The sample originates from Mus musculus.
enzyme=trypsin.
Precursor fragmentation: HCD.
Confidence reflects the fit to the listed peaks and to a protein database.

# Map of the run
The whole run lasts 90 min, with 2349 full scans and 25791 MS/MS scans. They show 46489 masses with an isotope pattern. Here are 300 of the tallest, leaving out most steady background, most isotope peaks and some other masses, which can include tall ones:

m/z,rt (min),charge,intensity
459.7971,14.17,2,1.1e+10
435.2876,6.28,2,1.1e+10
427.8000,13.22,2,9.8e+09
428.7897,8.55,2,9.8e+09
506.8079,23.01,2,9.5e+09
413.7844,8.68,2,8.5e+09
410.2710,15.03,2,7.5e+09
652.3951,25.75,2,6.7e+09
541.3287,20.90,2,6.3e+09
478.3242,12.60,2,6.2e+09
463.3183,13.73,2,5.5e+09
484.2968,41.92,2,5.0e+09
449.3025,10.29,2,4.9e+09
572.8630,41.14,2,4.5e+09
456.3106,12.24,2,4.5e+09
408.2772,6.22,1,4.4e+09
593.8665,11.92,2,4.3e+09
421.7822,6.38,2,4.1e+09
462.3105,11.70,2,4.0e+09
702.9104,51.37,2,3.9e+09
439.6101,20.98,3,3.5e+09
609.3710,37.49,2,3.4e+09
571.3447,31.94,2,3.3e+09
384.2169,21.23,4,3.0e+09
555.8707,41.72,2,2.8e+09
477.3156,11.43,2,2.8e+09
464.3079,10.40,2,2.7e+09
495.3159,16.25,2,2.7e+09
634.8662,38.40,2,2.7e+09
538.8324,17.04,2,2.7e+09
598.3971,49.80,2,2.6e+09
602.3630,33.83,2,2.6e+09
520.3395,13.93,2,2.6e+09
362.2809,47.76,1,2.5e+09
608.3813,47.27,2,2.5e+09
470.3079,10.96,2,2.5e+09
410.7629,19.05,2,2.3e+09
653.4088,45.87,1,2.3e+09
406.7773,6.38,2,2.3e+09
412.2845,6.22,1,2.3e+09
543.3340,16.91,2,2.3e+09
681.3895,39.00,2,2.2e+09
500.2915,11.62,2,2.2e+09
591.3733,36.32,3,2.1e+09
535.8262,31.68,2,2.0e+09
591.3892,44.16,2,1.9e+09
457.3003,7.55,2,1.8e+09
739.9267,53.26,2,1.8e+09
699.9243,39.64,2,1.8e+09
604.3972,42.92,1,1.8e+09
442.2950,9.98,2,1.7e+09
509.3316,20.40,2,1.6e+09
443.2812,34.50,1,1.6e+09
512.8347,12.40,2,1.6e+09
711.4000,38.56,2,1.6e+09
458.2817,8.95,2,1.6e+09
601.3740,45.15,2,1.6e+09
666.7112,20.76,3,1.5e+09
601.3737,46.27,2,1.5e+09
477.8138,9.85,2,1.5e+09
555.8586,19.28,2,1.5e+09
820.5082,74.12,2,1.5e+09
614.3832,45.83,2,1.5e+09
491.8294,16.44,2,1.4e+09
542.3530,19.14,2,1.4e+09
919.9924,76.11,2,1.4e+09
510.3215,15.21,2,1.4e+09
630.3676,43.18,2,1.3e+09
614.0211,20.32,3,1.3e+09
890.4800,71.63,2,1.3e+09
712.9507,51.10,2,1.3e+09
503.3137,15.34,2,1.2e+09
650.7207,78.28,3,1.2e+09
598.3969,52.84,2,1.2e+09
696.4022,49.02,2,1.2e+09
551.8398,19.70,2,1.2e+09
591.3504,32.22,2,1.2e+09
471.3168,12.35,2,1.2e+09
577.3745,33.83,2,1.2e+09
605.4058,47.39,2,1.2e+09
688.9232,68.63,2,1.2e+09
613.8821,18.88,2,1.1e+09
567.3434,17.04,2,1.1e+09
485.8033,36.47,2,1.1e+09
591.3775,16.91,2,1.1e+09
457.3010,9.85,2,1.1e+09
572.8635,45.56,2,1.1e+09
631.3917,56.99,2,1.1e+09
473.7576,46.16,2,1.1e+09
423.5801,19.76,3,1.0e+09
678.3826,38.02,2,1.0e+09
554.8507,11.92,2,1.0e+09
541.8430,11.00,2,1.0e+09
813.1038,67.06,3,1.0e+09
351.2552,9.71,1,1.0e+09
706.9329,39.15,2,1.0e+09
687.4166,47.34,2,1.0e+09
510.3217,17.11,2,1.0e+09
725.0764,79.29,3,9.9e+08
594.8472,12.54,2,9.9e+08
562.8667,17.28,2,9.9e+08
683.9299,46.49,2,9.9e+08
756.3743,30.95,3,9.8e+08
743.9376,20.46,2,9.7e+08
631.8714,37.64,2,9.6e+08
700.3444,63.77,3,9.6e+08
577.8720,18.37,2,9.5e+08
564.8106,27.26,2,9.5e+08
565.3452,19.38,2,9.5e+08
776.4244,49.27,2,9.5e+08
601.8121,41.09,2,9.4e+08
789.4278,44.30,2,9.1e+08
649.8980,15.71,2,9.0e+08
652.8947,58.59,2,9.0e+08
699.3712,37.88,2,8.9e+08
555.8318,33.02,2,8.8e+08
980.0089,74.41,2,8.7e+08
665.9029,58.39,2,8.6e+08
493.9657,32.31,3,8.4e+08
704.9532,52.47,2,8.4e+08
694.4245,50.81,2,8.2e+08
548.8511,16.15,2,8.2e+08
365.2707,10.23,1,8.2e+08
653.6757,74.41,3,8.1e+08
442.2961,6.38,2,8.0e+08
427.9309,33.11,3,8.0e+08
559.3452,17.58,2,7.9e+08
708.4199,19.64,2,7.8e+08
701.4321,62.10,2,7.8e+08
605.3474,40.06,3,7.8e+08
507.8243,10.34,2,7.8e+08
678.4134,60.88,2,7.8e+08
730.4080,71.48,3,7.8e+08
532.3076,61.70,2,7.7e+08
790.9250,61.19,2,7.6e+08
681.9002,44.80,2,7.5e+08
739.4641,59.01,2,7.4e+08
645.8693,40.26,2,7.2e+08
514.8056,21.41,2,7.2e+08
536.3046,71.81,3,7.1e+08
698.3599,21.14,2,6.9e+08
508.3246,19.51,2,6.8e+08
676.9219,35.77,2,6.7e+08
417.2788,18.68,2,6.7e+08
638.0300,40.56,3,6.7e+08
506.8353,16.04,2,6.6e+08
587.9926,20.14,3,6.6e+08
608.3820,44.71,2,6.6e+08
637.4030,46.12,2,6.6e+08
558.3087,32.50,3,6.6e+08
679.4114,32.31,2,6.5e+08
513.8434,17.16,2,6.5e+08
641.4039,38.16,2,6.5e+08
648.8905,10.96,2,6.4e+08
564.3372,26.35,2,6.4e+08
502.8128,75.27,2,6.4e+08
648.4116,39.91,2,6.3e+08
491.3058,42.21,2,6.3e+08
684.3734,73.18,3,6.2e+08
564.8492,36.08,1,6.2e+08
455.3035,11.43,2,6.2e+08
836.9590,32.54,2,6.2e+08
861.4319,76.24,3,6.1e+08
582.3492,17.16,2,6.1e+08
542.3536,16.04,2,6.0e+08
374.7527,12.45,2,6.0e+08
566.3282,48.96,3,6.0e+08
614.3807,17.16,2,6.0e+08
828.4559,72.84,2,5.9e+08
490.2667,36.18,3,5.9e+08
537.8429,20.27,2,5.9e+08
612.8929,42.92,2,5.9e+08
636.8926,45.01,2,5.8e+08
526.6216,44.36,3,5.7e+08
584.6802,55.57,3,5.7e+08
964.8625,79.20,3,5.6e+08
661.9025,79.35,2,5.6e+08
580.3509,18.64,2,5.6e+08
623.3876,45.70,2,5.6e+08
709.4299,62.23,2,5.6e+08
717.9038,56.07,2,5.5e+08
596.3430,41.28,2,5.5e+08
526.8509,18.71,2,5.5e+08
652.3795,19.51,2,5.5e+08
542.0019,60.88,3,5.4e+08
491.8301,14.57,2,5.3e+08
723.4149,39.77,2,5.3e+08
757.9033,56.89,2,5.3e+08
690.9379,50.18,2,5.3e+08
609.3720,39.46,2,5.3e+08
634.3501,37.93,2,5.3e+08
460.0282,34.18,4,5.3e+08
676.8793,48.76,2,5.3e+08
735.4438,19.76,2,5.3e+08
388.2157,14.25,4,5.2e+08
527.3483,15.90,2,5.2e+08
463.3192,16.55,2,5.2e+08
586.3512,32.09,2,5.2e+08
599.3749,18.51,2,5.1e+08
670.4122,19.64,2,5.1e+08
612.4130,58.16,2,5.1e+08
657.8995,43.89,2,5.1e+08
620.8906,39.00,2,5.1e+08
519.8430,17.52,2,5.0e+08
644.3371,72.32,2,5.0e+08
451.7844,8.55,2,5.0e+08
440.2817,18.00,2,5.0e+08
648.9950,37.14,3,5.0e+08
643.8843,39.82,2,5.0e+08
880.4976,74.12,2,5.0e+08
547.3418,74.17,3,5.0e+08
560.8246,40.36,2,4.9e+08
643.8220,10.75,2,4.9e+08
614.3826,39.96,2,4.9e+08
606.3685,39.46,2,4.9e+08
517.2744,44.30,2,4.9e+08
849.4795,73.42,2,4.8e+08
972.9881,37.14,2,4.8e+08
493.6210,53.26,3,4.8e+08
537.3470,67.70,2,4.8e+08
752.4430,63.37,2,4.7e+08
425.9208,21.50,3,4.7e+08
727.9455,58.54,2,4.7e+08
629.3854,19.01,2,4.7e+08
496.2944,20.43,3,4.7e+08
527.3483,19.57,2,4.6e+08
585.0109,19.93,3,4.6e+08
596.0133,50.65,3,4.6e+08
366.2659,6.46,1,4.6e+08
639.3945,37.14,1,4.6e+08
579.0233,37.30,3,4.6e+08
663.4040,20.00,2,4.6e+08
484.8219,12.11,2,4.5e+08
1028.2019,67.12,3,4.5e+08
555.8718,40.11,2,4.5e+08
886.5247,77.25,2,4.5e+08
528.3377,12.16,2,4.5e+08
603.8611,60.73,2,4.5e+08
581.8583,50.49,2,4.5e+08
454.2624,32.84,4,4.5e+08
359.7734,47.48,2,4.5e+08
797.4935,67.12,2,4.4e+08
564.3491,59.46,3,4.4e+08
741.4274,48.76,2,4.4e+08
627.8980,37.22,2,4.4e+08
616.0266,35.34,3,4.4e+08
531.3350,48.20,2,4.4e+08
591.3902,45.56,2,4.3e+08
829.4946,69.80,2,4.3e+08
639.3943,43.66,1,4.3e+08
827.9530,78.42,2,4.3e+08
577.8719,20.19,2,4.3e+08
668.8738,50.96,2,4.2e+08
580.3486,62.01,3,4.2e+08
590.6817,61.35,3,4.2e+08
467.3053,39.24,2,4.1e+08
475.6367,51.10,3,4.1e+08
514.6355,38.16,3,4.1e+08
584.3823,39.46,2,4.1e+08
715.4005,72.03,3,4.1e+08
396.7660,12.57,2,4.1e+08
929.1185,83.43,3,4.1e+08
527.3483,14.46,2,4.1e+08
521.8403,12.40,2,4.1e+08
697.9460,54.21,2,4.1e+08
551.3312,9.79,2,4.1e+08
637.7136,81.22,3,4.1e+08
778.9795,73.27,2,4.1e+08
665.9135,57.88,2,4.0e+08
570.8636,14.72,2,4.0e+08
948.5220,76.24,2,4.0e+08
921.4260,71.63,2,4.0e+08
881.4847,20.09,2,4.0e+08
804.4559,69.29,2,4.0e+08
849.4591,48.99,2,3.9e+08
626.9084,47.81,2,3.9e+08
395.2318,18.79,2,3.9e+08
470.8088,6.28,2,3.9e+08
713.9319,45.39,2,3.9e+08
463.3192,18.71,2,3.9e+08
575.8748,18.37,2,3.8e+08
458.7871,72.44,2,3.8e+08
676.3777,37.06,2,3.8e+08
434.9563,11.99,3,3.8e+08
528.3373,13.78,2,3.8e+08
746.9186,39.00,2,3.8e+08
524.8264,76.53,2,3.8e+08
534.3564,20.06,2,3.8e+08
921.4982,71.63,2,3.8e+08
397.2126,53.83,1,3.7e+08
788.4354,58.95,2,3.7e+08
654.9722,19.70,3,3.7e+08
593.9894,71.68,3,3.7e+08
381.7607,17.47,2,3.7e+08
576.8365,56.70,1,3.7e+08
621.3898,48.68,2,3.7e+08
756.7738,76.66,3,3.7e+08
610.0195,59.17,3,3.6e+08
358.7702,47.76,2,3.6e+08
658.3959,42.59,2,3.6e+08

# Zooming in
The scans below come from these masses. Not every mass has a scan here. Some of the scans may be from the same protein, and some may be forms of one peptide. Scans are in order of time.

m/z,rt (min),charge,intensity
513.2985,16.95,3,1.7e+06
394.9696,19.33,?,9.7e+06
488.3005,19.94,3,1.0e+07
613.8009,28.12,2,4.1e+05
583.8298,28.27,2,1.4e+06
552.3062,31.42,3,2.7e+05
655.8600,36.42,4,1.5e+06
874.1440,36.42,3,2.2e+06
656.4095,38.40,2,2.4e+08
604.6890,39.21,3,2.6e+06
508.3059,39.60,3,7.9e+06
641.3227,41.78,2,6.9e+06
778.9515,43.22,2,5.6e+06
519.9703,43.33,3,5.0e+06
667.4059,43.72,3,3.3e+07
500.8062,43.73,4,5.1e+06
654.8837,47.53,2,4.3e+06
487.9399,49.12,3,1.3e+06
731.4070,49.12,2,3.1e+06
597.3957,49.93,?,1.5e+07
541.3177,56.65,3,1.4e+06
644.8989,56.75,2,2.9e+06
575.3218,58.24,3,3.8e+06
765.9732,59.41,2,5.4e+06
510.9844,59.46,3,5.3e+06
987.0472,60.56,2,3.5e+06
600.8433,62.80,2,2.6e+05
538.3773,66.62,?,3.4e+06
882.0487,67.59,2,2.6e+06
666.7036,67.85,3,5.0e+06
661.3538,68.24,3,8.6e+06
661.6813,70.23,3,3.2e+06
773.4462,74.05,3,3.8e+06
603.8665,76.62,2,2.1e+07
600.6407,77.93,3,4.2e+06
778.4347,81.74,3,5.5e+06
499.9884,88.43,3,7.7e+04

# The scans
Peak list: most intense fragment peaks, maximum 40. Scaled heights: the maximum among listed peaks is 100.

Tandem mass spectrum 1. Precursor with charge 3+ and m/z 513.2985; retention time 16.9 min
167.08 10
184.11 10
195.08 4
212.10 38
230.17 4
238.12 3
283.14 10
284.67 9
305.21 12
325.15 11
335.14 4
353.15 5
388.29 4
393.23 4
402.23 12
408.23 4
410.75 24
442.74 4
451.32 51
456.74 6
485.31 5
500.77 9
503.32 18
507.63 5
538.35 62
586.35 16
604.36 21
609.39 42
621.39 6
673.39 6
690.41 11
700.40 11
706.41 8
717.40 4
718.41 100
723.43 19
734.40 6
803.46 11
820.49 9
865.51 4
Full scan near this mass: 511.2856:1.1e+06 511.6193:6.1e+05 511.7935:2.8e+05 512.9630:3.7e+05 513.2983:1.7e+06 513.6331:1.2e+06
Peptide: (tmtpro)-PTTNPNASK(tmtpro) (0.99)
Source protein: Cysteine and glycine-rich protein 1 (Csrp1, P97315)
Peak annotations: 718.41 b4; 538.35 y2; 451.32 y1; 609.39 y3; 212.10 NP internal; 410.75 y5^2; 604.36 b3; 723.43 y4; 503.32 b2; 586.35 b3-H2O; 305.21 whole tag; 402.23 y5-NH3^2; 700.40 b4-H2O; 803.46 y5-NH3; 690.41 a4; 283.14 PNA internal; 184.11 NP-CO internal; 820.49 y5; 706.41 y4-NH3; 485.31 b2-H2O; 507.63 precursor-NH3^3

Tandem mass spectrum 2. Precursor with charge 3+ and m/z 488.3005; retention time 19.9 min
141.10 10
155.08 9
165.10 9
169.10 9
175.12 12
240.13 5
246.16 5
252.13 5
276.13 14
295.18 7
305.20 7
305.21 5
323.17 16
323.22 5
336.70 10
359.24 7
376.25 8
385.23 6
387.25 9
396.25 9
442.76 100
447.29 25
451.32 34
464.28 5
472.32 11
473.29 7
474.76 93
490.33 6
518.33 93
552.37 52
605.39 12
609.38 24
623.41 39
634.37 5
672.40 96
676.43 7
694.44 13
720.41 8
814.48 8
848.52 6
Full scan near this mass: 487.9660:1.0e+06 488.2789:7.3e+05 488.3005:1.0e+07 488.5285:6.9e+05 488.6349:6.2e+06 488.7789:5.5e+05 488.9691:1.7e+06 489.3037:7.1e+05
Peptide: (tmtpro)-AAAPGPAATK(tmtpro) (0.99)
Source protein: Cell cycle exit and neuronal differentiation protein 1 (Cend1, Q9JKC6)
Peak annotations: 672.40 b5; 518.33 b3; 552.37 y2; 623.41 y3; 451.32 y1; 447.29 b2; 323.17 APGP internal; 694.44 y4; 605.39 y3-H2O; 141.10 AP-CO internal; 396.25 y5^2; 169.10 AP internal; 155.08 PG internal; 387.25 y5-H2O^2; 376.25 b1; 473.29 y7^2; 676.43 y4-H2O; 490.33 a3; 848.52 y6; 252.13 PGP internal; 240.13 AAP internal; 464.28 y7-H2O^2; 305.21 whole tag

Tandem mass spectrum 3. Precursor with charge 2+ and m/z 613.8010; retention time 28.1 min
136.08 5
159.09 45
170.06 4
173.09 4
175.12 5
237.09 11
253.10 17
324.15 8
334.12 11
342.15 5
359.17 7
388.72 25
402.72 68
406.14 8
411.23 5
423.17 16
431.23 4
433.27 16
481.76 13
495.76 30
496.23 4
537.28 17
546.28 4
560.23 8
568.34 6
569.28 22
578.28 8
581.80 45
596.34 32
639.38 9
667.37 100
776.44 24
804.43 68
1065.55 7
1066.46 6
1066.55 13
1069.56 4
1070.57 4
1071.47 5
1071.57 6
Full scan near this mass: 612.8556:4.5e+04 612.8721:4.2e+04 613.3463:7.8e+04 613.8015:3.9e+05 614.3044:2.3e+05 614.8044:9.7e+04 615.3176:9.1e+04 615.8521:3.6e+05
Peptide: (tmtpro)-QYAHWM(ox)A (0.99)
Source protein: Fermitin family homolog 2 (Fermt2, Q8CIB5)
Peak annotations: 667.37 b3; 402.72 b4^2; 804.43 b4; 159.09 Imm-W; 581.80 precursor-CH4SO^2; 596.34 b2; 495.76 b5^2; 776.44 a4; 569.28 b6^2; 423.17 y3; 433.27 b1; 334.12 WM(ox) internal; 237.09 y2; 639.38 a3; 560.23 y4; 324.15 HW internal; 359.17 y3-CH4SO; 568.34 a2; 136.08 Imm-Y; 173.09 y2-CH4SO; 496.23 y4-CH4SO

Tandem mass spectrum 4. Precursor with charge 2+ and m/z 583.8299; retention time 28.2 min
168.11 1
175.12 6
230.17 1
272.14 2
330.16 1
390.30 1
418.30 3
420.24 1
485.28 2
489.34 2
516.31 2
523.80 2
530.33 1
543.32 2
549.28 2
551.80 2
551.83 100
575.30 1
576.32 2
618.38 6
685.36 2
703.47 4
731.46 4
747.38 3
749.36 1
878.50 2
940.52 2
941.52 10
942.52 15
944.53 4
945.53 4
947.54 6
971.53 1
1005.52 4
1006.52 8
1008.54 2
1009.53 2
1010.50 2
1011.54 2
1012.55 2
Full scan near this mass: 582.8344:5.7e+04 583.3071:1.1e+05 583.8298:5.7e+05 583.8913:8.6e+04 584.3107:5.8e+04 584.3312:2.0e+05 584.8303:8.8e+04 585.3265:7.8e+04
Peptide: (tmtpro)-LAEIM(ox)NR (0.90)
Source protein: Rho-associated protein kinase 2 (Rock2, P70336) (or a close relative)
Peak annotations: 551.83 precursor-CH4SO^2; 175.12 y1; 618.38 b3; 703.47 a4; 731.46 b4; 418.30 b1; 485.28 y4-CH4SO; 272.14 y2-NH3; 685.36 y6-CH4SO; 489.34 b2; 549.28 y4; 878.50 b5; 749.36 y6; 390.30 a1

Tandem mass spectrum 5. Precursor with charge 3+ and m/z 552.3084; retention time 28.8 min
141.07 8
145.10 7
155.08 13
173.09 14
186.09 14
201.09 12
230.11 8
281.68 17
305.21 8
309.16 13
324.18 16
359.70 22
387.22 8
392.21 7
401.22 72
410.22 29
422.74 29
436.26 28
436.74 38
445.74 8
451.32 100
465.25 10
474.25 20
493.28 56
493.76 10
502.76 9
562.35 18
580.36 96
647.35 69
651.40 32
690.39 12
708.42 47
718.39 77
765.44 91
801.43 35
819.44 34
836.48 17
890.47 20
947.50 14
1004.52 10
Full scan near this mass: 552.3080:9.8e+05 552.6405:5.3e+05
Peptide: (tmtpro)-MGPGATAGGAEK(tmtpro) (0.99)
Source protein: Ras-related protein Rab-1A (Rab1a, P62821)
Peak annotations: 451.32 y1; 580.36 y2; 765.44 y5; 718.39 b5; 647.35 b4; 493.28 b2; 708.42 y4; 801.43 b6-H2O; 819.44 b6; 651.40 y3; 436.26 b1; 890.47 b7; 562.35 y2-H2O; 281.68 y2-H2O^2; 836.48 y6; 947.50 b8; 186.09 AGG internal; 173.09 AT internal; 155.08 GP internal; 690.39 a5; 201.09 AE internal; 1004.52 b9; 305.21 whole tag; 230.11 GAT internal; 145.10 AT-CO internal

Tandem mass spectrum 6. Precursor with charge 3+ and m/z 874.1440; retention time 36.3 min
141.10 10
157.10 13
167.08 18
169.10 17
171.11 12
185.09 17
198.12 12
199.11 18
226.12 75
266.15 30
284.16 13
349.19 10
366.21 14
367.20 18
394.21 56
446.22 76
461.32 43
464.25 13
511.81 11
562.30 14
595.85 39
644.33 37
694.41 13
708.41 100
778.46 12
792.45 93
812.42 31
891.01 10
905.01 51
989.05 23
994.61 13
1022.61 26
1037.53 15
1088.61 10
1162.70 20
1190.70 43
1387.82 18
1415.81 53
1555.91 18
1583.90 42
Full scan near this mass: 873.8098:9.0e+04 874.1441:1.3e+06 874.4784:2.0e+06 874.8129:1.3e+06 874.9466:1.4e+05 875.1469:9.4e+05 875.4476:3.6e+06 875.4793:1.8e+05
Peptide: (tmtpro)-RPPPAQAPAPQPAPQPAPTPSVGS (0.90)
Source protein: Synapsin-2 (Syn2, Q64332)
Peak annotations: 708.41 b11^2; 792.45 b13^2; 446.22 y5; 226.12 PQ internal; 394.21 PPAQ internal; 1415.81 b11; 905.01 b15^2; 1190.70 b9; 461.32 b1; 1583.90 b13; 595.85 b9^2; 644.33 y7; 812.42 y9; 266.15 PPA internal; 1022.61 b7; 989.05 b17^2; 1162.70 a9; 199.11 PT internal; 167.08 PS-H2O internal; 1555.91 a13; 1387.82 a11; 367.20 PAPT internal; 169.10 PA internal; 185.09 PS internal; 1037.53 y11; 562.30 PPPAQA internal; 464.25 PAPTP internal; 284.16 PSV internal; 994.61 a7; 157.10 VG internal; 198.12 PQ-CO internal; 171.11 PT-CO internal; 511.81 b7^2; 141.10 PA-CO internal

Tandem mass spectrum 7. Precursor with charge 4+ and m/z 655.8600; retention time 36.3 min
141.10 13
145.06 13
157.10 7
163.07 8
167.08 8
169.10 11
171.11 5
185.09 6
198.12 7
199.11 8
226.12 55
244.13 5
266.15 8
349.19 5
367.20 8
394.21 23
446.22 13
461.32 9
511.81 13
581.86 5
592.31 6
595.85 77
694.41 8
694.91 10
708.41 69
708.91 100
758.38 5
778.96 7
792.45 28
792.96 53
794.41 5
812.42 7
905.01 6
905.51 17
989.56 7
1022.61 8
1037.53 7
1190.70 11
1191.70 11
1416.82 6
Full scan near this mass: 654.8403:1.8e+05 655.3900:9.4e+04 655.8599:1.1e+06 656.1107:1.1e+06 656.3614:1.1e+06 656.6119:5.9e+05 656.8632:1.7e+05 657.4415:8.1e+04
The same neutral mass as scan 6, in a different charge state and at about the same time. Recurring here: scan 6's b9, b9^2, b11^2, b13^2, b15^2, y5, y9 and y11.
Peptide: (tmtpro)-RPPPAQAPAPQPAPQPAPTPSVGS (0.90)
Source protein: Synapsin-2 (Syn2, Q64332)
Peak annotations: 708.91 b11^2 isotope; 595.85 b9^2; 708.41 b11^2; 226.12 PQ internal; 792.96 b13^2 isotope; 792.45 b13^2; 394.21 PPAQ internal; 446.22 y5; 511.81 b7^2; 141.10 PA-CO internal; 145.06 y2-H2O; 1191.70 b9 isotope; 1190.70 b9; 169.10 PA internal; 461.32 b1; 167.08 PS-H2O internal; 367.20 PAPT internal; 266.15 PPA internal; 199.11 PT internal; 1022.61 b7; 163.07 y2; 812.42 y9; 1037.53 y11; 198.12 PQ-CO internal; 157.10 VG internal; 592.31 PQPAPT internal; 185.09 PS internal; 905.01 b15^2; 794.41 y9-H2O; 171.11 PT-CO internal; 244.13 y3-H2O

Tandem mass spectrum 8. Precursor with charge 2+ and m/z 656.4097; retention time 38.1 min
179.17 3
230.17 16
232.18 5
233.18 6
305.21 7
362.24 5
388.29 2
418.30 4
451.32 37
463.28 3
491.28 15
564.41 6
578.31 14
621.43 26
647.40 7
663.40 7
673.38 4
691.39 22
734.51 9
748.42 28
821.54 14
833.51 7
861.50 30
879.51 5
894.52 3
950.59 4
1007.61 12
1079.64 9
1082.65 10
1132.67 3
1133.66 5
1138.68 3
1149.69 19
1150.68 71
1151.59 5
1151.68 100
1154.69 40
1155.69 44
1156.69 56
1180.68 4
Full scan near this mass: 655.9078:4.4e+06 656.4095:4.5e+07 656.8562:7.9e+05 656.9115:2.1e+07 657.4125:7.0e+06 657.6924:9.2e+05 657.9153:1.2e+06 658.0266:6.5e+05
Peptide: (tmtpro)-GESLGIK(tmtpro) (0.99)
Source protein: Cysteine and glycine-rich protein 1 (Csrp1, P97315)
Peak annotations: 451.32 y1; 861.50 b6; 748.42 b5; 621.43 y3; 691.39 b4; 491.28 b2; 578.31 b3; 821.54 y5; 734.51 y4; 647.40 precursor-H2O^2; 833.51 a6; 663.40 a4; 305.21 whole tag; 564.41 y2; 362.24 b1; 950.59 y6; 673.38 b4-H2O; 463.28 a2

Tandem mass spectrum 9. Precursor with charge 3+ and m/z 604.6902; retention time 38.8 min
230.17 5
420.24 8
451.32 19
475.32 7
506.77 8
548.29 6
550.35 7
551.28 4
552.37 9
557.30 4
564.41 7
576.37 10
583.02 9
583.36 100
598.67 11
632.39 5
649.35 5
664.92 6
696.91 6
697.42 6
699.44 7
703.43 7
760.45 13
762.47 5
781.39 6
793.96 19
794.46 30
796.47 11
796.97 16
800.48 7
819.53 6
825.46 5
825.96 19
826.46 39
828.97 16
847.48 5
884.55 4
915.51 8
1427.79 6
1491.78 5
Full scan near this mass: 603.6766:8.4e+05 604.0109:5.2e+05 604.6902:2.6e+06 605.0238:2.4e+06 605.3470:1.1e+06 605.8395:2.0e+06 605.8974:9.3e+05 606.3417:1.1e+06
Peptide: (tmtpro)-DIVLRPEM(ox)SK(tmtpro) (0.90)
Source protein: Bifunctional epoxide hydrolase 2 (Ephx2, P34914)
Peak annotations: 583.36 precursor-CH4SO^3; 451.32 y1; 598.67 precursor-H2O^3; 420.24 b1; 664.92 y9-CH4SO^2; 697.42 y9^2 isotope; 696.91 y9^2; 632.39 b3; 847.48 y5-CH4SO; 884.55 b5-NH3

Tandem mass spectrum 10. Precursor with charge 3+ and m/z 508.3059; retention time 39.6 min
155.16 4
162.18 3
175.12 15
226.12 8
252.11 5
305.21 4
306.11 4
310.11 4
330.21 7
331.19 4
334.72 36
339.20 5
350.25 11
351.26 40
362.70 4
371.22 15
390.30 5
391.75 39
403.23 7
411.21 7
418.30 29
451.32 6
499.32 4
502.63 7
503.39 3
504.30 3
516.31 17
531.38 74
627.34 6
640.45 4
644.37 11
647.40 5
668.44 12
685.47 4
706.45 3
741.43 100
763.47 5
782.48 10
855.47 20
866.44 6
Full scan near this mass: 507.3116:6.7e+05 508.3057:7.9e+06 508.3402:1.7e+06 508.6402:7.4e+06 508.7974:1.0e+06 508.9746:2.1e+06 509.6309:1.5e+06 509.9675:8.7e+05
Peptide: (tmtpro)-LLHNPQLVER (0.99)
Source protein: Ncbp2 antisense 2 (head to head) (Ncbp2as2, A0A0J9YTR2)
Peak annotations: 741.43 y6; 531.38 b2; 391.75 b4^2; 334.72 b3^2; 418.30 b1; 855.47 y7; 516.31 y4; 371.22 y6^2; 175.12 y1; 668.44 b3; 644.37 y5; 782.48 b4; 226.12 PQ internal; 403.23 y3; 502.63 precursor-NH3^3; 627.34 y5-NH3; 252.11 HN internal; 339.20 PQL internal; 390.30 a1; 640.45 a3; 362.70 y6-NH3^2; 305.21 whole tag; 503.39 a2; 504.30 b6^2

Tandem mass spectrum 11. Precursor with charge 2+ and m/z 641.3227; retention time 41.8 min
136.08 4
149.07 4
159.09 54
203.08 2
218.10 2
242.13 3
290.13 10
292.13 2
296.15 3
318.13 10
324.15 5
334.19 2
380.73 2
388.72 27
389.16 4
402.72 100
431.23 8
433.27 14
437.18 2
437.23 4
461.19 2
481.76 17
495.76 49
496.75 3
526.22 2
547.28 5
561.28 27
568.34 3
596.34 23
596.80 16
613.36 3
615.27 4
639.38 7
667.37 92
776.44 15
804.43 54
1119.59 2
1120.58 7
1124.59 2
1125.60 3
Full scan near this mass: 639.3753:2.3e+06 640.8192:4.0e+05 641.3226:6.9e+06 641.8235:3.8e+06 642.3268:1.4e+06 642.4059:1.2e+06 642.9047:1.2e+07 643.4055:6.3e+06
Compared with scan 3, the neutral mass is about 55.04 Da heavier. The peaks in common include that scan's b1, b2, b3, b4, b4^2 and b5^2. Shifted by that mass, divided by the ion's charge: scan 3's b6^2 to 596.80 (b7^2 here), y2 to 292.13 (y3 here), y4 to 615.27 (y5 here).
Peptide: (tmtpro)-QYAHWMAA (0.99)
Source protein: Fermitin family homolog 2 (Fermt2, Q8CIB5)
Peak annotations: 402.72 b4^2; 667.37 b3; 804.43 b4; 159.09 Imm-W; 495.76 b5^2; 561.28 b6^2; 596.34 b2; 596.80 b7^2; 776.44 a4; 433.27 b1; 290.13 WM-CO internal; 318.13 WM internal; 639.38 a3; 324.15 HW internal; 136.08 Imm-Y; 389.16 WMA internal; 615.27 y5; 568.34 a2; 296.15 HW-CO internal; 203.08 MA internal; 292.13 y3; 526.22 AHWM internal

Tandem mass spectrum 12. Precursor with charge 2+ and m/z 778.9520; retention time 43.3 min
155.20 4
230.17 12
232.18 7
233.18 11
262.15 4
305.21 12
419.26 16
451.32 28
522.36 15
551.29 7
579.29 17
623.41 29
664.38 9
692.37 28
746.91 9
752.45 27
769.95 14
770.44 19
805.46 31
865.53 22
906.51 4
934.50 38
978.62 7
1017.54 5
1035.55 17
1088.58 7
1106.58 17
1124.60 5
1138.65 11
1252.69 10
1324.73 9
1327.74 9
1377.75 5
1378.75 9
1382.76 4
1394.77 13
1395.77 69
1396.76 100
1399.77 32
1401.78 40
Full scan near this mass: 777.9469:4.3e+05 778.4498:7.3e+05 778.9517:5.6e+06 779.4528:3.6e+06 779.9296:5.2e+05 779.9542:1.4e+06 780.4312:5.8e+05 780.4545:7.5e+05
Peptide: (tmtpro)-NC(cam)LLETAK(tmtpro) (0.99)
Source protein: Rho-associated protein kinase 2 (Rock2, P70336)
Peak annotations: 934.50 b5; 805.46 b4; 623.41 y3; 692.37 b3; 451.32 y1; 752.45 y4; 865.53 y5; 770.44 precursor-NH3^2; 1035.55 b6; 579.29 b2; 1106.58 b7; 419.26 b1; 522.36 y2; 769.95 precursor-H2O^2; 305.21 whole tag; 1138.65 y7; 664.38 a3; 551.29 a2; 978.62 y6; 1088.58 b7-H2O; 1017.54 b6-H2O; 906.51 a5

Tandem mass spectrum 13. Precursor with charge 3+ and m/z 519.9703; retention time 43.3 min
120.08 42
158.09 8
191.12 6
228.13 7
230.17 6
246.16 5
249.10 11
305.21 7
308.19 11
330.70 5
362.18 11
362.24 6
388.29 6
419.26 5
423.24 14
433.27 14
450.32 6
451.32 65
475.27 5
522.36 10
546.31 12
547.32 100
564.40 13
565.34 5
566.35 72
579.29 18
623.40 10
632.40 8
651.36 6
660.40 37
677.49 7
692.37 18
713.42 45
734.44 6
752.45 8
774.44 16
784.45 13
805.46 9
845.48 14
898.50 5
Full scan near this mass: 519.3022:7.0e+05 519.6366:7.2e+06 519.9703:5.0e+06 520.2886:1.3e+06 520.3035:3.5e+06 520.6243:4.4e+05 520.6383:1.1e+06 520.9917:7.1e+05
Peptide: (tmtpro)-NC(cam)LLETAK(tmtpro) picked at isotope +1 (0.99)
Source protein: Rho-associated protein kinase 2 (Rock2, P70336)
Peak annotations: 451.32 y1; 692.37 b3; 579.29 b2; 433.27 y5^2; 522.36 y2; 623.40 y3; 805.46 b4; 752.45 y4; 305.21 whole tag; 734.44 y4-H2O; 419.26 b1
Likely interfering peptide: (tmtpro)-GANINAFDK(tmtpro) (3+, m/z 519.97): 547.32 b3; 566.35 y2; 660.40 b4; 713.42 y3; 774.44 b5; 784.45 y4; 845.48 b6; 898.50 y5

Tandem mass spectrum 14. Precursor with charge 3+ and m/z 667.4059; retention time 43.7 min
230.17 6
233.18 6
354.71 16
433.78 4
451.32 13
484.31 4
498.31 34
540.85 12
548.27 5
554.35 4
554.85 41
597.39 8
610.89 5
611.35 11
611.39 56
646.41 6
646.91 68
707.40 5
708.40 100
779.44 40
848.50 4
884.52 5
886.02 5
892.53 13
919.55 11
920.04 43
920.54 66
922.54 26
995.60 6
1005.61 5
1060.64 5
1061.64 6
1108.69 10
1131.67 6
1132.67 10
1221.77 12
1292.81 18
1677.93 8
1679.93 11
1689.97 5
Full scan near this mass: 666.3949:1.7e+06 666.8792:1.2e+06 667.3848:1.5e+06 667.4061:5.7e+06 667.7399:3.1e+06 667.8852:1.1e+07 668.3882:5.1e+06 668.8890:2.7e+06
Peptide: (tmtpro)-K(tmtpro)EEIIAPC(cam)K(tmtpro) (0.99)
Source protein: Rho-associated protein kinase 2 (Rock2, P70336)
Peak annotations: 708.40 y3; 646.91 b6^2; 611.39 b5^2; 554.85 b4^2; 779.44 y4; 498.31 b3^2; 1292.81 b6; 354.71 y3^2; 892.53 y5; 451.32 y1; 1221.77 b5; 611.35 y2; 1108.69 b4; 995.60 b3; 1005.61 y6; 433.78 b2^2

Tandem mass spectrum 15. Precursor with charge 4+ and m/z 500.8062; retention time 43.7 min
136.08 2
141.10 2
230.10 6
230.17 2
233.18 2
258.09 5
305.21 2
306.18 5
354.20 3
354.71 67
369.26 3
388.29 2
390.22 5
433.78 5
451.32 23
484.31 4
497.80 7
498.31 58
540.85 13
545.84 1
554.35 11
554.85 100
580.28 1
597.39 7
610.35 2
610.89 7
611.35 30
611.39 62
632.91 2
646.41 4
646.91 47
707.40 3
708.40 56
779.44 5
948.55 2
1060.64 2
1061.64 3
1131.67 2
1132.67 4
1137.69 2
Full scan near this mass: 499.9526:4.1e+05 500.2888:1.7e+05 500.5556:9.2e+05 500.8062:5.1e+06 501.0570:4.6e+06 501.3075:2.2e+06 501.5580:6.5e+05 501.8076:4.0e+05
The same neutral mass as scan 14, in a different charge state and at about the same time. The peaks in common include scan 14's b4^2, b5^2, b6^2, y1, y2, y3, y3^2 and y4.
Peptide: (tmtpro)-K(tmtpro)EEIIAPC(cam)K(tmtpro) (0.99)
Source protein: Rho-associated protein kinase 2 (Rock2, P70336)
Peak annotations: 554.85 b4^2; 354.71 y3^2; 611.39 b5^2; 498.31 b3^2; 708.40 y3; 646.91 b6^2; 611.35 y2; 451.32 y1; 230.10 PC(cam)-CO internal; 390.22 y4^2; 433.78 b2^2; 258.09 PC(cam) internal; 306.18 y2^2; 779.44 y4; 369.26 b1^2; 305.21 whole tag; 545.84 b4-H2O^2

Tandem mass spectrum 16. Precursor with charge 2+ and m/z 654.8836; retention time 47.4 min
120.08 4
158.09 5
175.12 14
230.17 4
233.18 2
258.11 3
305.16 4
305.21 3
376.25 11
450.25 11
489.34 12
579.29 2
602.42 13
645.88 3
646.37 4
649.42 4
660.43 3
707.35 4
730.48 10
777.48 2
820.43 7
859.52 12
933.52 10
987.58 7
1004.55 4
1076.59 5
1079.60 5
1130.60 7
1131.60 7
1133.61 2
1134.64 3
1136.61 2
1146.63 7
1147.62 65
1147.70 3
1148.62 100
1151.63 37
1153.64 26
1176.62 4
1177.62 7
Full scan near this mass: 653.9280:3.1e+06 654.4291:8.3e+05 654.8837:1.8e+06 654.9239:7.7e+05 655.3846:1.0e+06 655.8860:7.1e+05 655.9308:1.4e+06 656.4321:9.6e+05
Peptide: (tmtpro)-ALLQEQFR (0.99)
Source protein: ATP-binding cassette sub-family F member 3 (Abcf3, Q8K268)
Peak annotations: 175.12 y1; 602.42 b3; 489.34 b2; 859.52 b5; 450.25 y3; 376.25 b1; 730.48 b4; 933.52 y7; 987.58 b6; 820.43 y6; 158.09 y1-NH3; 305.16 y2-NH3; 120.08 Imm-F; 707.35 y5; 646.37 precursor-NH3^2; 1134.64 b7; 305.21 whole tag; 645.88 precursor-H2O^2; 579.29 y4

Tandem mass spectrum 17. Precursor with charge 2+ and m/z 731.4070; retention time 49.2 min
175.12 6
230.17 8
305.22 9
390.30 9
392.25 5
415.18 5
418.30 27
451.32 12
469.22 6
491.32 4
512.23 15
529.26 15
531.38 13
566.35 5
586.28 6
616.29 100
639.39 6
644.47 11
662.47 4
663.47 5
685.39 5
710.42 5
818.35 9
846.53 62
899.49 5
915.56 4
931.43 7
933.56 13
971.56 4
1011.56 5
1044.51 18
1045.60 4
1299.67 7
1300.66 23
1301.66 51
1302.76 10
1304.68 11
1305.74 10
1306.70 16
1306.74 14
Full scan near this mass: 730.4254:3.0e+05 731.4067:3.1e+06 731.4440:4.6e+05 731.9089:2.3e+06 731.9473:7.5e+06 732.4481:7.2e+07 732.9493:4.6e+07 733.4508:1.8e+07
Peptide: (tmtpro)-LLLSDSPPC(cam)R (0.99)
Source protein: Rho-associated protein kinase 2 (Rock2, P70336)
Peak annotations: 616.29 y5; 846.53 b5; 418.30 b1; 1044.51 y9; 529.26 y4; 512.23 y4-NH3; 933.56 b6; 531.38 b2; 644.47 b3; 818.35 y7; 390.30 a1; 305.22 whole tag; 931.43 y8; 175.12 y1; 415.18 y3-NH3

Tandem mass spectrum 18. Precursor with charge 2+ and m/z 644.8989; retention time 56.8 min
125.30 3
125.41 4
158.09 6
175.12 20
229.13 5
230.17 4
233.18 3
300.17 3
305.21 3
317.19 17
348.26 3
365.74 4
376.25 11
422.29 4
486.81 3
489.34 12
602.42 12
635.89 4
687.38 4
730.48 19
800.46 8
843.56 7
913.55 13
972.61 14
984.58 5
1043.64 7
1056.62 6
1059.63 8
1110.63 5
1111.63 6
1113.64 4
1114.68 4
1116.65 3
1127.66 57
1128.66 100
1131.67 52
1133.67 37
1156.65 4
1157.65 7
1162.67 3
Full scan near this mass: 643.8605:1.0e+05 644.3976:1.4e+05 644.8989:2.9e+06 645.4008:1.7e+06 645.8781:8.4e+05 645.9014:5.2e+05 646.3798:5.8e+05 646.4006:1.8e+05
Peptide: (tmtpro)-ALLQLEAAR (0.99)
Source protein: Transmembrane and coiled-coil domain-containing protein 6 (Tmco6, Q8BQX5)
Peak annotations: 175.12 y1; 730.48 b4; 317.19 y3; 972.61 b6; 913.55 y8; 602.42 b3; 489.34 b2; 376.25 b1; 800.46 y7; 843.56 b5; 1043.64 b7; 158.09 y1-NH3; 229.13 y2-NH3; 1114.68 b8; 687.38 y6; 635.89 precursor-H2O^2; 300.17 y3-NH3; 348.26 a1; 305.21 whole tag

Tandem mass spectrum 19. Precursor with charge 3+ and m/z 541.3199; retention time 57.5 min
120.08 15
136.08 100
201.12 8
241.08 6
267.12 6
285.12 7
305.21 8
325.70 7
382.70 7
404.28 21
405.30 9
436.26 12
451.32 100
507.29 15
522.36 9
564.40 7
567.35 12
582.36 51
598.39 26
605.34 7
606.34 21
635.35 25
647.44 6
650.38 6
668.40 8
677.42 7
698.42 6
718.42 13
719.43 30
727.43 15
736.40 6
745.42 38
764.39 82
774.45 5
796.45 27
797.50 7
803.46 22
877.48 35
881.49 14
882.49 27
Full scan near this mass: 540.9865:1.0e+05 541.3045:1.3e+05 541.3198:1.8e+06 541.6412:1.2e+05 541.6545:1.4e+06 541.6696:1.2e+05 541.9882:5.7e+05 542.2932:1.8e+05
Peptide: (tmtpro)-VYTQVEFK(tmtpro) (0.99)
Source protein: Large ribosomal subunit protein mL40 (Mrpl40, Q9Z2Q5)
Peak annotations: 451.32 y1; 136.08 Imm-Y; 796.45 b4; 598.39 y2; 404.28 b1; 120.08 Imm-F; 727.43 y3; 567.35 b2; 305.21 whole tag; 668.40 b3; 650.38 b3-H2O

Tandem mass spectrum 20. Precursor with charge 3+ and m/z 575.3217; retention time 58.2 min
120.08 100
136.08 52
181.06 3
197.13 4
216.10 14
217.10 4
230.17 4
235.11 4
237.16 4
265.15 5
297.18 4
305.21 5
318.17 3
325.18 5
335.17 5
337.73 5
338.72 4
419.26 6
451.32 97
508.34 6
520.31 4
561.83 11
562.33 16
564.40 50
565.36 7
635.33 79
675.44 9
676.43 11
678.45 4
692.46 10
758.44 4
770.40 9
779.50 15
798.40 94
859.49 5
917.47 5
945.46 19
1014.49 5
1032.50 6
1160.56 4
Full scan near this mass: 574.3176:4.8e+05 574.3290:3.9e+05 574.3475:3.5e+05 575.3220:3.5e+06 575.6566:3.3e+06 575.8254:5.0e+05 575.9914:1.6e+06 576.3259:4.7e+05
Peptide: (tmtpro)-NTDYFSQLK(tmtpro) (0.99)
Source protein: Cytosolic 5'-nucleotidase 3A (Nt5c3a, Q9D020)
Peak annotations: 120.08 Imm-F; 451.32 y1; 798.40 b4; 635.33 b3; 136.08 Imm-Y; 564.40 y2; 945.46 b5; 779.50 y4; 216.10 SQ internal; 692.46 y3; 675.44 y3-NH3; 770.40 a4; 419.26 b1; 1032.50 b6; 1014.49 b6-H2O; 917.47 a5; 305.21 whole tag; 520.31 b2; 1160.56 b7; 235.11 FS internal; 217.10 FS-H2O internal

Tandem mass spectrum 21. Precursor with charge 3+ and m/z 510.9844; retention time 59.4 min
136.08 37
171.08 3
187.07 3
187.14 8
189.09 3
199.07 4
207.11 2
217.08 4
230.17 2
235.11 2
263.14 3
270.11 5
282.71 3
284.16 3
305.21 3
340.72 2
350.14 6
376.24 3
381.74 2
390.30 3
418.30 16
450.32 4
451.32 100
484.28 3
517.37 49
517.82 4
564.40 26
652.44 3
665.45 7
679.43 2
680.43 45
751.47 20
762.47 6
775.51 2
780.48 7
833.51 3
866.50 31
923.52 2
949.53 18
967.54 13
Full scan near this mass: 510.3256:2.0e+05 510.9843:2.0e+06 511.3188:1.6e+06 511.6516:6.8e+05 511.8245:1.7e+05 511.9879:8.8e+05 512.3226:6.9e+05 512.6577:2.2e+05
Peptide: (tmtpro)-LVYADTIK(tmtpro) (0.99)
Source protein: Acyl-coenzyme A thioesterase 11 (Acot11, Q8VHQ9)
Peak annotations: 451.32 y1; 517.37 b2; 680.43 b3; 136.08 Imm-Y; 866.50 b5; 564.40 y2; 751.47 b4; 949.53 b6-H2O; 418.30 b1; 967.54 b6; 665.45 y3; 780.48 y4; 350.14 YAD internal; 762.47 y4-H2O; 199.07 DT-H2O internal; 217.08 DT internal; 305.21 whole tag; 189.09 DT-CO internal; 187.07 AD internal; 652.44 a3; 390.30 a1; 282.71 y2^2; 263.14 VY internal; 833.51 y5-H2O; 235.11 YA internal; 381.74 y4-H2O^2; 207.11 YA-CO internal

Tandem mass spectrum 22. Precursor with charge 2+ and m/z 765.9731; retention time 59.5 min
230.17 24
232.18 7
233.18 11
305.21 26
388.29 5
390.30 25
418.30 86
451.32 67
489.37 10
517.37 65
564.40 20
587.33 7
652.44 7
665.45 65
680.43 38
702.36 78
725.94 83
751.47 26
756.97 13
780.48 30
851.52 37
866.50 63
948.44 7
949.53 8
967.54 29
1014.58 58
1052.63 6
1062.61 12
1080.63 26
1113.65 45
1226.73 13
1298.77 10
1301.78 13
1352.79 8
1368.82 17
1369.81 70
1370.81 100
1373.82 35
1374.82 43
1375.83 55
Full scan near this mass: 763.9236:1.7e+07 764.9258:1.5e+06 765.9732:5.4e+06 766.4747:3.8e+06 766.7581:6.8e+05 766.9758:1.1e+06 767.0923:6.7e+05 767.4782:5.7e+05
Same neutral mass as scan 21, in a different charge state and at about the same time. The peaks in common include scan 21's b3, b4, b5, b6, y1, y2, y3 and y4.
Peptide: (tmtpro)-LVYADTIK(tmtpro) (0.99)
Source protein: Acyl-coenzyme A thioesterase 11 (Acot11, Q8VHQ9)
Peak annotations: 418.30 b1; 451.32 y1; 517.37 b2; 665.45 y3; 866.50 b5; 1014.58 y6; 1113.65 y7; 680.43 b3; 851.52 y5; 780.48 y4; 967.54 b6; 751.47 b4; 1080.63 b7; 305.21 whole tag; 390.30 a1; 564.40 y2; 756.97 precursor-H2O^2; 1062.61 b7-H2O; 489.37 a2; 949.53 b6-H2O; 652.44 a3; 1052.63 a7

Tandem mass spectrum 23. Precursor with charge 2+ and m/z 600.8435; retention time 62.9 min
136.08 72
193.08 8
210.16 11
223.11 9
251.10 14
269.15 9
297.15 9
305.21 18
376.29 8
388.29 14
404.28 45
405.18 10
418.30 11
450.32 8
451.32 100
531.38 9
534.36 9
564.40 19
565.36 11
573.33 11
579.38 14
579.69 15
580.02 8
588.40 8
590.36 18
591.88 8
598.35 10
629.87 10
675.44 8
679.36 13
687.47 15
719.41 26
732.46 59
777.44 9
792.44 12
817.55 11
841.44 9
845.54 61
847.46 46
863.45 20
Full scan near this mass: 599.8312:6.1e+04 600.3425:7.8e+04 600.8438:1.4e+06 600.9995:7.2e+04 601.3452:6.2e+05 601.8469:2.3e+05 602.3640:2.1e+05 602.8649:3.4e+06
Peptide: (tmtpro)-ILGSGIYSS (0.99)
Source protein: T-complex protein 1 subunit theta (Cct8, P42932)
Peak annotations: 136.08 Imm-Y; 845.54 b6; 732.46 b5; 305.21 whole tag; 418.30 b1; 817.55 a6; 531.38 b2; 193.08 y2; 675.44 b4; 588.40 b3

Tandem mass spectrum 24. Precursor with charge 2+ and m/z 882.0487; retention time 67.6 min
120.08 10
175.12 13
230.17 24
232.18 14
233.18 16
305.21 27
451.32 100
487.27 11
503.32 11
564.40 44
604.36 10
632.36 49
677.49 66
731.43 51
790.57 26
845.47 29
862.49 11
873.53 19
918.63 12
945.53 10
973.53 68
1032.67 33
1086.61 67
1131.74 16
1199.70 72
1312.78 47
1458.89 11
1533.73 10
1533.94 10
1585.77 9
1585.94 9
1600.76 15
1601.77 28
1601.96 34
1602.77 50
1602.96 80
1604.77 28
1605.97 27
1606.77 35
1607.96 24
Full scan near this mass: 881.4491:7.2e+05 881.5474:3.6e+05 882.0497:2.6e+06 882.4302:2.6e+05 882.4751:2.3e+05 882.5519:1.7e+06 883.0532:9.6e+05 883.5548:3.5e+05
Peptide: (tmtpro)-PTEVNQILIK(tmtpro) (0.99)
Source protein: Bifunctional epoxide hydrolase 2 (Ephx2, P34914)
Peak annotations: 451.32 y1; 1199.70 b8; 973.53 b6; 1086.61 b7; 677.49 y3; 731.43 b4; 632.36 b3; 1312.78 b9; 564.40 y2; 1032.67 y6; 845.47 b5; 305.21 whole tag; 790.57 y4; 873.53 precursor-NH3^2; 1131.74 y7; 918.63 y5; 503.32 b2; 945.53 a6; 604.36 a3

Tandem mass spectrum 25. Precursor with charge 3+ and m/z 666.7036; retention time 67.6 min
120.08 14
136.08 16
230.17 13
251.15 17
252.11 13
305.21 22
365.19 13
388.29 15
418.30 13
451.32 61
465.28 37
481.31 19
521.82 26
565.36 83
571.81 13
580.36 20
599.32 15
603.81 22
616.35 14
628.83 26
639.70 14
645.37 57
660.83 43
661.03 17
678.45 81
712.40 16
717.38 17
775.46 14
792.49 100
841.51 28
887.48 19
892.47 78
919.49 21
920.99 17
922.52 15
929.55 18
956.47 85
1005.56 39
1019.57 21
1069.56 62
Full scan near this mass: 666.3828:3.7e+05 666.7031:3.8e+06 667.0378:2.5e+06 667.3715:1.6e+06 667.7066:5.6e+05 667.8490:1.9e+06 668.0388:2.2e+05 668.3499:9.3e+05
Peptide: (tmtpro)-M(ox)FIEDLHNLNK(tmtpro) (0.99)
Source protein: Large ribosomal subunit protein mL51 (Mrpl51, Q9CPY1)
Peak annotations: 792.49 y4; 956.47 b5; 565.36 y2; 678.45 y3; 892.47 b5-CH4SO; 1069.56 b6; 451.32 y1; 645.37 precursor-CH4SO^3; 660.83 b8^2; 1005.56 b6-CH4SO; 465.28 y5^2; 521.82 y6^2; 603.81 b7^2; 305.21 whole tag; 929.55 y5; 251.15 LH internal; 717.38 b9^2; 661.03 precursor-NH3^3; 712.40 b3; 599.32 b2; 775.46 y4-NH3; 120.08 Imm-F; 252.11 HN internal; 365.19 LHN internal

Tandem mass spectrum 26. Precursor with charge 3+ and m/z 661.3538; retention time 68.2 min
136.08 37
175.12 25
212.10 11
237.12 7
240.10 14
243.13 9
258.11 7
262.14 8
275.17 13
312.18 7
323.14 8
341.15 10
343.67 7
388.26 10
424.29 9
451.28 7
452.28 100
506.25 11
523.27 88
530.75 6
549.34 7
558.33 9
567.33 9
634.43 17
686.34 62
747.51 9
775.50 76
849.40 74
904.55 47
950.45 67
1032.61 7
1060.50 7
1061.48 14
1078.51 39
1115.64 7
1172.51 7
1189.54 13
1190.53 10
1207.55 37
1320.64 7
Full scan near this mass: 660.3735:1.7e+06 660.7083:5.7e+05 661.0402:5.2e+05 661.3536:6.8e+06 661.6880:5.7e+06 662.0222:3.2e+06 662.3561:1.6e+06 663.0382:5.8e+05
Peptide: (tmtpro)-FPLIEQTYYPNHR (0.99)
Source protein: Synapsin-2 (Syn2, Q64332)
Peak annotations: 452.28 b1; 523.27 y4; 775.50 b4; 849.40 y6; 950.45 y7; 686.34 y5; 904.55 b5; 1078.51 y8; 136.08 Imm-Y; 1207.55 y9; 175.12 y1; 634.43 a3; 240.10 EQ-H2O internal; 1061.48 y8-NH3; 1189.54 y9-H2O; 212.10 PN internal; 506.25 y4-NH3; 1190.53 y9-NH3; 243.13 IE internal; 424.29 a1; 747.51 a4; 262.14 y4^2; 1115.64 b7-H2O; 343.67 y5^2; 1060.50 y8-H2O; 549.34 b2; 258.11 EQ internal; 1032.61 b6; 1320.64 y10; 312.18 y2; 530.75 y8-H2O^2

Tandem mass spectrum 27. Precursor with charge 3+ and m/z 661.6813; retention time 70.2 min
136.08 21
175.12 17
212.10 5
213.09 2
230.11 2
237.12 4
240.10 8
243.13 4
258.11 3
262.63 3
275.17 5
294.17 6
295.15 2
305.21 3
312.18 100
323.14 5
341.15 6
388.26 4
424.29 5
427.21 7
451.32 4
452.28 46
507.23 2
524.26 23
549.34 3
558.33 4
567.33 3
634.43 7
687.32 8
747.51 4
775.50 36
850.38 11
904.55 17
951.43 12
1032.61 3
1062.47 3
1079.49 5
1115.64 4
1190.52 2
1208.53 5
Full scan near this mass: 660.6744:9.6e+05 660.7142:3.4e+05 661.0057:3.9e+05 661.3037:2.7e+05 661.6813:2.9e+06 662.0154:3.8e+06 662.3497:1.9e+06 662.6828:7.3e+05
Against scan 26, this peptide measures about 0.98 Da heavier. Recurring here: scan 26's b1, b2, b4, b5, b6, y1 and y2. Moved by the same mass, divided by the ion's charge: scan 26's y4 to 524.26, y4^2 to 262.63, y5 to 687.32, y6 to 850.38, y7 to 951.43.
Peptide: (tmtpro)-FPLIEQTYYPN(deam)HR (0.99)
Source protein: Synapsin-2 (Syn2, Q64332)
Peak annotations: 312.18 y2; 452.28 b1; 775.50 b4; 524.26 y4; 136.08 Imm-Y; 904.55 b5; 175.12 y1; 951.43 y7; 850.38 y6; 240.10 EQ-H2O internal; 687.32 y5; 634.43 a3; 427.21 y3; 294.17 y2-H2O; 212.10 QT-H2O internal; 1208.53 y9; 1079.49 y8; 424.29 a1; 747.51 a4; 243.13 IE internal; 1115.64 b7-H2O; 1062.47 y8-NH3; 258.11 EQ internal; 549.34 b2; 305.21 whole tag; 262.63 y4^2; 1032.61 b6; 213.09 PN(deam) internal; 230.11 QT internal; 1190.52 y9-H2O; 507.23 y4-NH3; 295.15 y2-NH3

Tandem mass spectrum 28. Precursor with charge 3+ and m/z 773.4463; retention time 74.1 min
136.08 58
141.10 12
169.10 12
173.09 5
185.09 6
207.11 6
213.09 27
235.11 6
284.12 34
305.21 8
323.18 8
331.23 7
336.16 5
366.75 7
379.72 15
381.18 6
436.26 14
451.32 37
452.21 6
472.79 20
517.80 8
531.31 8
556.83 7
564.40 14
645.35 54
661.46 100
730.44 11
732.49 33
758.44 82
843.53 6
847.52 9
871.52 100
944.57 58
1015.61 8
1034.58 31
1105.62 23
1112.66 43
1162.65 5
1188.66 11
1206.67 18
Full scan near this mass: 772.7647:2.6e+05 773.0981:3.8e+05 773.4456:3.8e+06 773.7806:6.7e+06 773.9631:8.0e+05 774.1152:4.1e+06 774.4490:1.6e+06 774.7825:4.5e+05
Peptide: (tmtpro)-PENLLYATPAPDAPLK(tmtpro) (0.99)
Source protein: Calcium/calmodulin-dependent protein kinase type IV (Camk4, P08414)
Peak annotations: 871.52 b5; 661.46 y3; 758.44 b4; 136.08 Imm-Y; 944.57 y6; 645.35 b3; 1112.66 y8; 451.32 y1; 284.12 APD internal; 732.49 y4; 1034.58 b6; 213.09 PD internal; 1105.62 b7; 472.79 y6^2; 1206.67 b8; 564.40 y2; 169.10 PA internal; 141.10 PA-CO internal; 1188.66 b8-H2O; 730.44 a4; 847.52 y5; 305.21 whole tag; 1015.61 y7; 531.31 b2; 556.83 y8^2; 366.75 y4^2; 331.23 y3^2; 381.18 PAPD internal; 452.21 PAPDA internal; 235.11 YA internal; 207.11 YA-CO internal; 185.09 PD-CO internal; 843.53 a5; 336.16 YAT internal; 173.09 AT internal

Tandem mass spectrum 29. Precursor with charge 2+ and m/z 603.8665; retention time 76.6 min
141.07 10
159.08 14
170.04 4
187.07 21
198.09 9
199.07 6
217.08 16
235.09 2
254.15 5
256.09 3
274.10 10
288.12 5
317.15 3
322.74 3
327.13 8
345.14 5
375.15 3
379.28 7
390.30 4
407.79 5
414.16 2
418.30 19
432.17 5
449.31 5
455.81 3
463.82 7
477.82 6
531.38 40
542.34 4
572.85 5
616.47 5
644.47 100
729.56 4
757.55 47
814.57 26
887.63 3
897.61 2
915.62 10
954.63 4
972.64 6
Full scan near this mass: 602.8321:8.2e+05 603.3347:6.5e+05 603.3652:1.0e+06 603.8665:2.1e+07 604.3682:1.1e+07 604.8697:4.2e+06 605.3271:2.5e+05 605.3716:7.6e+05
Peptide: (tmtpro)-LLLLGTGES (0.99)
Source protein: Guanine nucleotide-binding protein subunit alpha-11 (Gna11, P21278) (or a close relative)
Peak annotations: 644.47 b3; 757.55 b4; 531.38 b2; 814.57 b5; 187.07 GE internal; 418.30 b1; 217.08 y2-H2O; 159.08 GT internal; 915.62 b6; 274.10 y3-H2O; 141.07 GT-H2O internal; 972.64 b7; 288.12 TGE internal; 616.47 a3; 345.14 GTGE internal; 432.17 y5-H2O; 390.30 a1; 954.63 b7-H2O; 729.56 a4; 887.63 a6; 375.15 y4-H2O; 897.61 b6-H2O; 235.09 y2

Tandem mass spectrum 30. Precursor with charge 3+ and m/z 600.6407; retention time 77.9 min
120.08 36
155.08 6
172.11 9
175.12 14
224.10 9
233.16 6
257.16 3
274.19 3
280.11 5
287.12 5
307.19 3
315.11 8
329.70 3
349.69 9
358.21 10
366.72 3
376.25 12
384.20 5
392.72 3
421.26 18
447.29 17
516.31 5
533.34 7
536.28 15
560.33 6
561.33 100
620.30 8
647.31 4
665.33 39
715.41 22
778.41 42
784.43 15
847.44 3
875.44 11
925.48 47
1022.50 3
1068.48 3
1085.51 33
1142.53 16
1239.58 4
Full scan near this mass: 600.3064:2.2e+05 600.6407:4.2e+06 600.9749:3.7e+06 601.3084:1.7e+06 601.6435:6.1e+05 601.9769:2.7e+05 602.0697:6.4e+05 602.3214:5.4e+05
Peptide: (tmtpro)-AANPGC(cam)FLEDFVR (0.99)
Source protein: Rab3 GTPase-activating protein catalytic subunit (Rab3gap1, Q80UJ7)
Peak annotations: 561.33 b3; 925.48 y7; 778.41 y6; 665.33 y5; 120.08 Imm-F; 1085.51 y8; 715.41 b5; 421.26 y3; 447.29 b2; 1142.53 y9; 536.28 y4; 175.12 y1; 376.25 b1; 875.44 b6; 315.11 PGC(cam) internal; 620.30 y10^2; 533.34 a3; 155.08 PG internal; 647.31 y5-H2O; 1239.58 y10; 847.44 a6; 1068.48 y8-NH3; 1022.50 b7; 274.19 y2; 257.16 y2-NH3

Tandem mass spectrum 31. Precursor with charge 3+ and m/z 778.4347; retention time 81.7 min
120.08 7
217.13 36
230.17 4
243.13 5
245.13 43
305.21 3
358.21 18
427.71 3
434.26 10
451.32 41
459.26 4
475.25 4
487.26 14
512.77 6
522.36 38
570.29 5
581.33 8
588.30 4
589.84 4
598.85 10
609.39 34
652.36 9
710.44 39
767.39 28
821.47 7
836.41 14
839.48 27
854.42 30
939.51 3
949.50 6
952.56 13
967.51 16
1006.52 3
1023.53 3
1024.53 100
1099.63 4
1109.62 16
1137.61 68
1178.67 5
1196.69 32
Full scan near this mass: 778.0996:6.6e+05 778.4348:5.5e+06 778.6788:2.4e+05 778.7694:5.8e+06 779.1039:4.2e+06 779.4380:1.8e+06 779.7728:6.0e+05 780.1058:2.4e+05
Peptide: (tmtpro)-EFADSLGIPFLETSAK(tmtpro) (0.99)
Source protein: Ras-related protein Rab-1A (Rab1a, P62821)
Peak annotations: 1024.53 b7; 1137.61 b8; 245.13 PF internal; 451.32 y1; 710.44 y4; 522.36 y2; 217.13 PF-CO internal; 609.39 y3; 1196.69 y8; 854.42 b5; 767.39 b4; 839.48 y5; 358.21 IPF internal; 967.51 b6; 1109.62 a8; 487.26 PFLE internal; 836.41 b5-H2O; 952.56 y6; 434.26 b1; 598.85 y8^2; 652.36 b3; 581.33 b2; 120.08 Imm-F; 821.47 y5-H2O; 949.50 b6-H2O; 243.13 LE internal; 1178.67 y8-H2O; 1099.63 y7; 589.84 y8-H2O^2; 588.30 PFLET internal; 1006.52 b7-H2O; 939.51 a6; 305.21 whole tag

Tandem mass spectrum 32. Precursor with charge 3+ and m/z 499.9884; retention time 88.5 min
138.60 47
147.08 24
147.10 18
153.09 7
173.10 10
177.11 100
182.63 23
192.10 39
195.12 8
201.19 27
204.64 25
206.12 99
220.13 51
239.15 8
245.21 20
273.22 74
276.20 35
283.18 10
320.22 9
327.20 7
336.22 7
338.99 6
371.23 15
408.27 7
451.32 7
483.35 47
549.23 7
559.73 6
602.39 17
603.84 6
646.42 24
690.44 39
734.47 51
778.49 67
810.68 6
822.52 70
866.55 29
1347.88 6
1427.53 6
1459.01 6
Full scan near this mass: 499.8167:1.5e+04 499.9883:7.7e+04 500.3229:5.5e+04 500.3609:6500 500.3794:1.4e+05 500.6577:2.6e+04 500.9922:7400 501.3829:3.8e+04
Peptide: no reliable match

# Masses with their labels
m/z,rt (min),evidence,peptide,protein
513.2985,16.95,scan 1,(tmtpro)-PTTNPNASK(tmtpro),Csrp1
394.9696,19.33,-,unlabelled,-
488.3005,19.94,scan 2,(tmtpro)-AAAPGPAATK(tmtpro),Cend1
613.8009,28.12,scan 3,(tmtpro)-QYAHWM(ox)A,Fermt2
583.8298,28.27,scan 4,(tmtpro)-LAEIM(ox)NR,Rock2 (or a close relative)
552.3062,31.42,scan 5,(tmtpro)-MGPGATAGGAEK(tmtpro),Rab1a
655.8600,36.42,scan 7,(tmtpro)-RPPPAQAPAPQPAPQPAPTPSVGS,Syn2
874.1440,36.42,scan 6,(tmtpro)-RPPPAQAPAPQPAPQPAPTPSVGS,Syn2
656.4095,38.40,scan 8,(tmtpro)-GESLGIK(tmtpro),Csrp1
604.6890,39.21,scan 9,(tmtpro)-DIVLRPEM(ox)SK(tmtpro),Ephx2
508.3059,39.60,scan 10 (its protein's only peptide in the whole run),(tmtpro)-LLHNPQLVER,Ncbp2as2 (rests on one peptide)
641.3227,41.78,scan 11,(tmtpro)-QYAHWMAA,Fermt2
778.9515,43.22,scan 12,(tmtpro)-NC(cam)LLETAK(tmtpro),Rock2
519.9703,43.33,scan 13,(tmtpro)-NC(cam)LLETAK(tmtpro) picked at isotope +1,Rock2
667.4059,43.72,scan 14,(tmtpro)-K(tmtpro)EEIIAPC(cam)K(tmtpro),Rock2
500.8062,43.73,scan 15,(tmtpro)-K(tmtpro)EEIIAPC(cam)K(tmtpro),Rock2
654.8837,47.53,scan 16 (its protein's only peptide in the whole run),(tmtpro)-ALLQEQFR,Abcf3 (rests on one peptide)
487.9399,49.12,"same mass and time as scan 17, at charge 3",(tmtpro)-LLLSDSPPC(cam)R,Rock2
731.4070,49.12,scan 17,(tmtpro)-LLLSDSPPC(cam)R,Rock2
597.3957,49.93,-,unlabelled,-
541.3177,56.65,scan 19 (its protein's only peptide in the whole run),(tmtpro)-VYTQVEFK(tmtpro),Mrpl40 (rests on one peptide)
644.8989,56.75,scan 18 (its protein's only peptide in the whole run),(tmtpro)-ALLQLEAAR,Tmco6 (rests on one peptide)
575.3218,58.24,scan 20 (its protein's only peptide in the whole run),(tmtpro)-NTDYFSQLK(tmtpro),Nt5c3a (rests on one peptide)
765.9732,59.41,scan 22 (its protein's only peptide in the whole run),(tmtpro)-LVYADTIK(tmtpro),Acot11 (rests on one peptide)
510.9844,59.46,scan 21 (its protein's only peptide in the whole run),(tmtpro)-LVYADTIK(tmtpro),Acot11 (rests on one peptide)
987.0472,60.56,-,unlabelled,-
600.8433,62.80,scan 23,(tmtpro)-ILGSGIYSS,Cct8
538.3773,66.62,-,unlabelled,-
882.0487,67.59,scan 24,(tmtpro)-PTEVNQILIK(tmtpro),Ephx2
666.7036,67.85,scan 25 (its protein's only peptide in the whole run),(tmtpro)-M(ox)FIEDLHNLNK(tmtpro),Mrpl51 (rests on one peptide)
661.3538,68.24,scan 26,(tmtpro)-FPLIEQTYYPNHR,Syn2
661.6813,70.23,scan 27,(tmtpro)-FPLIEQTYYPN(deam)HR,Syn2
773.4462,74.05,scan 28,(tmtpro)-PENLLYATPAPDAPLK(tmtpro),Camk4
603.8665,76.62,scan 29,(tmtpro)-LLLLGTGES,Gna11 (or a close relative)
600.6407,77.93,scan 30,(tmtpro)-AANPGC(cam)FLEDFVR,Rab3gap1
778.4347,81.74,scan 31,(tmtpro)-EFADSLGIPFLETSAK(tmtpro),Rab1a
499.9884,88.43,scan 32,unlabelled,-

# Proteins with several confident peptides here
- Scans 1 and 8: 2 peptides of Cysteine and glycine-rich protein 1 (Csrp1, P97315). These scans cover residues 85-91 and 100-108 of its 193 residues.
- Scans 3 and 11: 2 peptides of Fermitin family homolog 2 (Fermt2, Q8CIB5). These scans cover residues 463-470 of its 680 residues.
- Scans 4, 12, 13, 14, 15 and 17: 4 peptides of Rho-associated protein kinase 2 (Rock2, P70336). These scans cover residues 420-429, 606-613, 1038-1044 and 1308-1316 of its 1388 residues. 1 of the peptides could also come from a close relative.
- Scans 5 and 31: 2 peptides of Ras-related protein Rab-1A (Rab1a, P62821). These scans cover residues 141-156 and 176-187 of its 205 residues.
- Scans 6, 7, 26 and 27: 2 peptides of Synapsin-2 (Syn2, Q64332). These scans cover residues 59-82 and 245-257 of its 586 residues.
- Scans 9 and 24: 2 peptides of Bifunctional epoxide hydrolase 2 (Ephx2, P34914). These scans cover residues 495-504 and 530-539 of its 554 residues.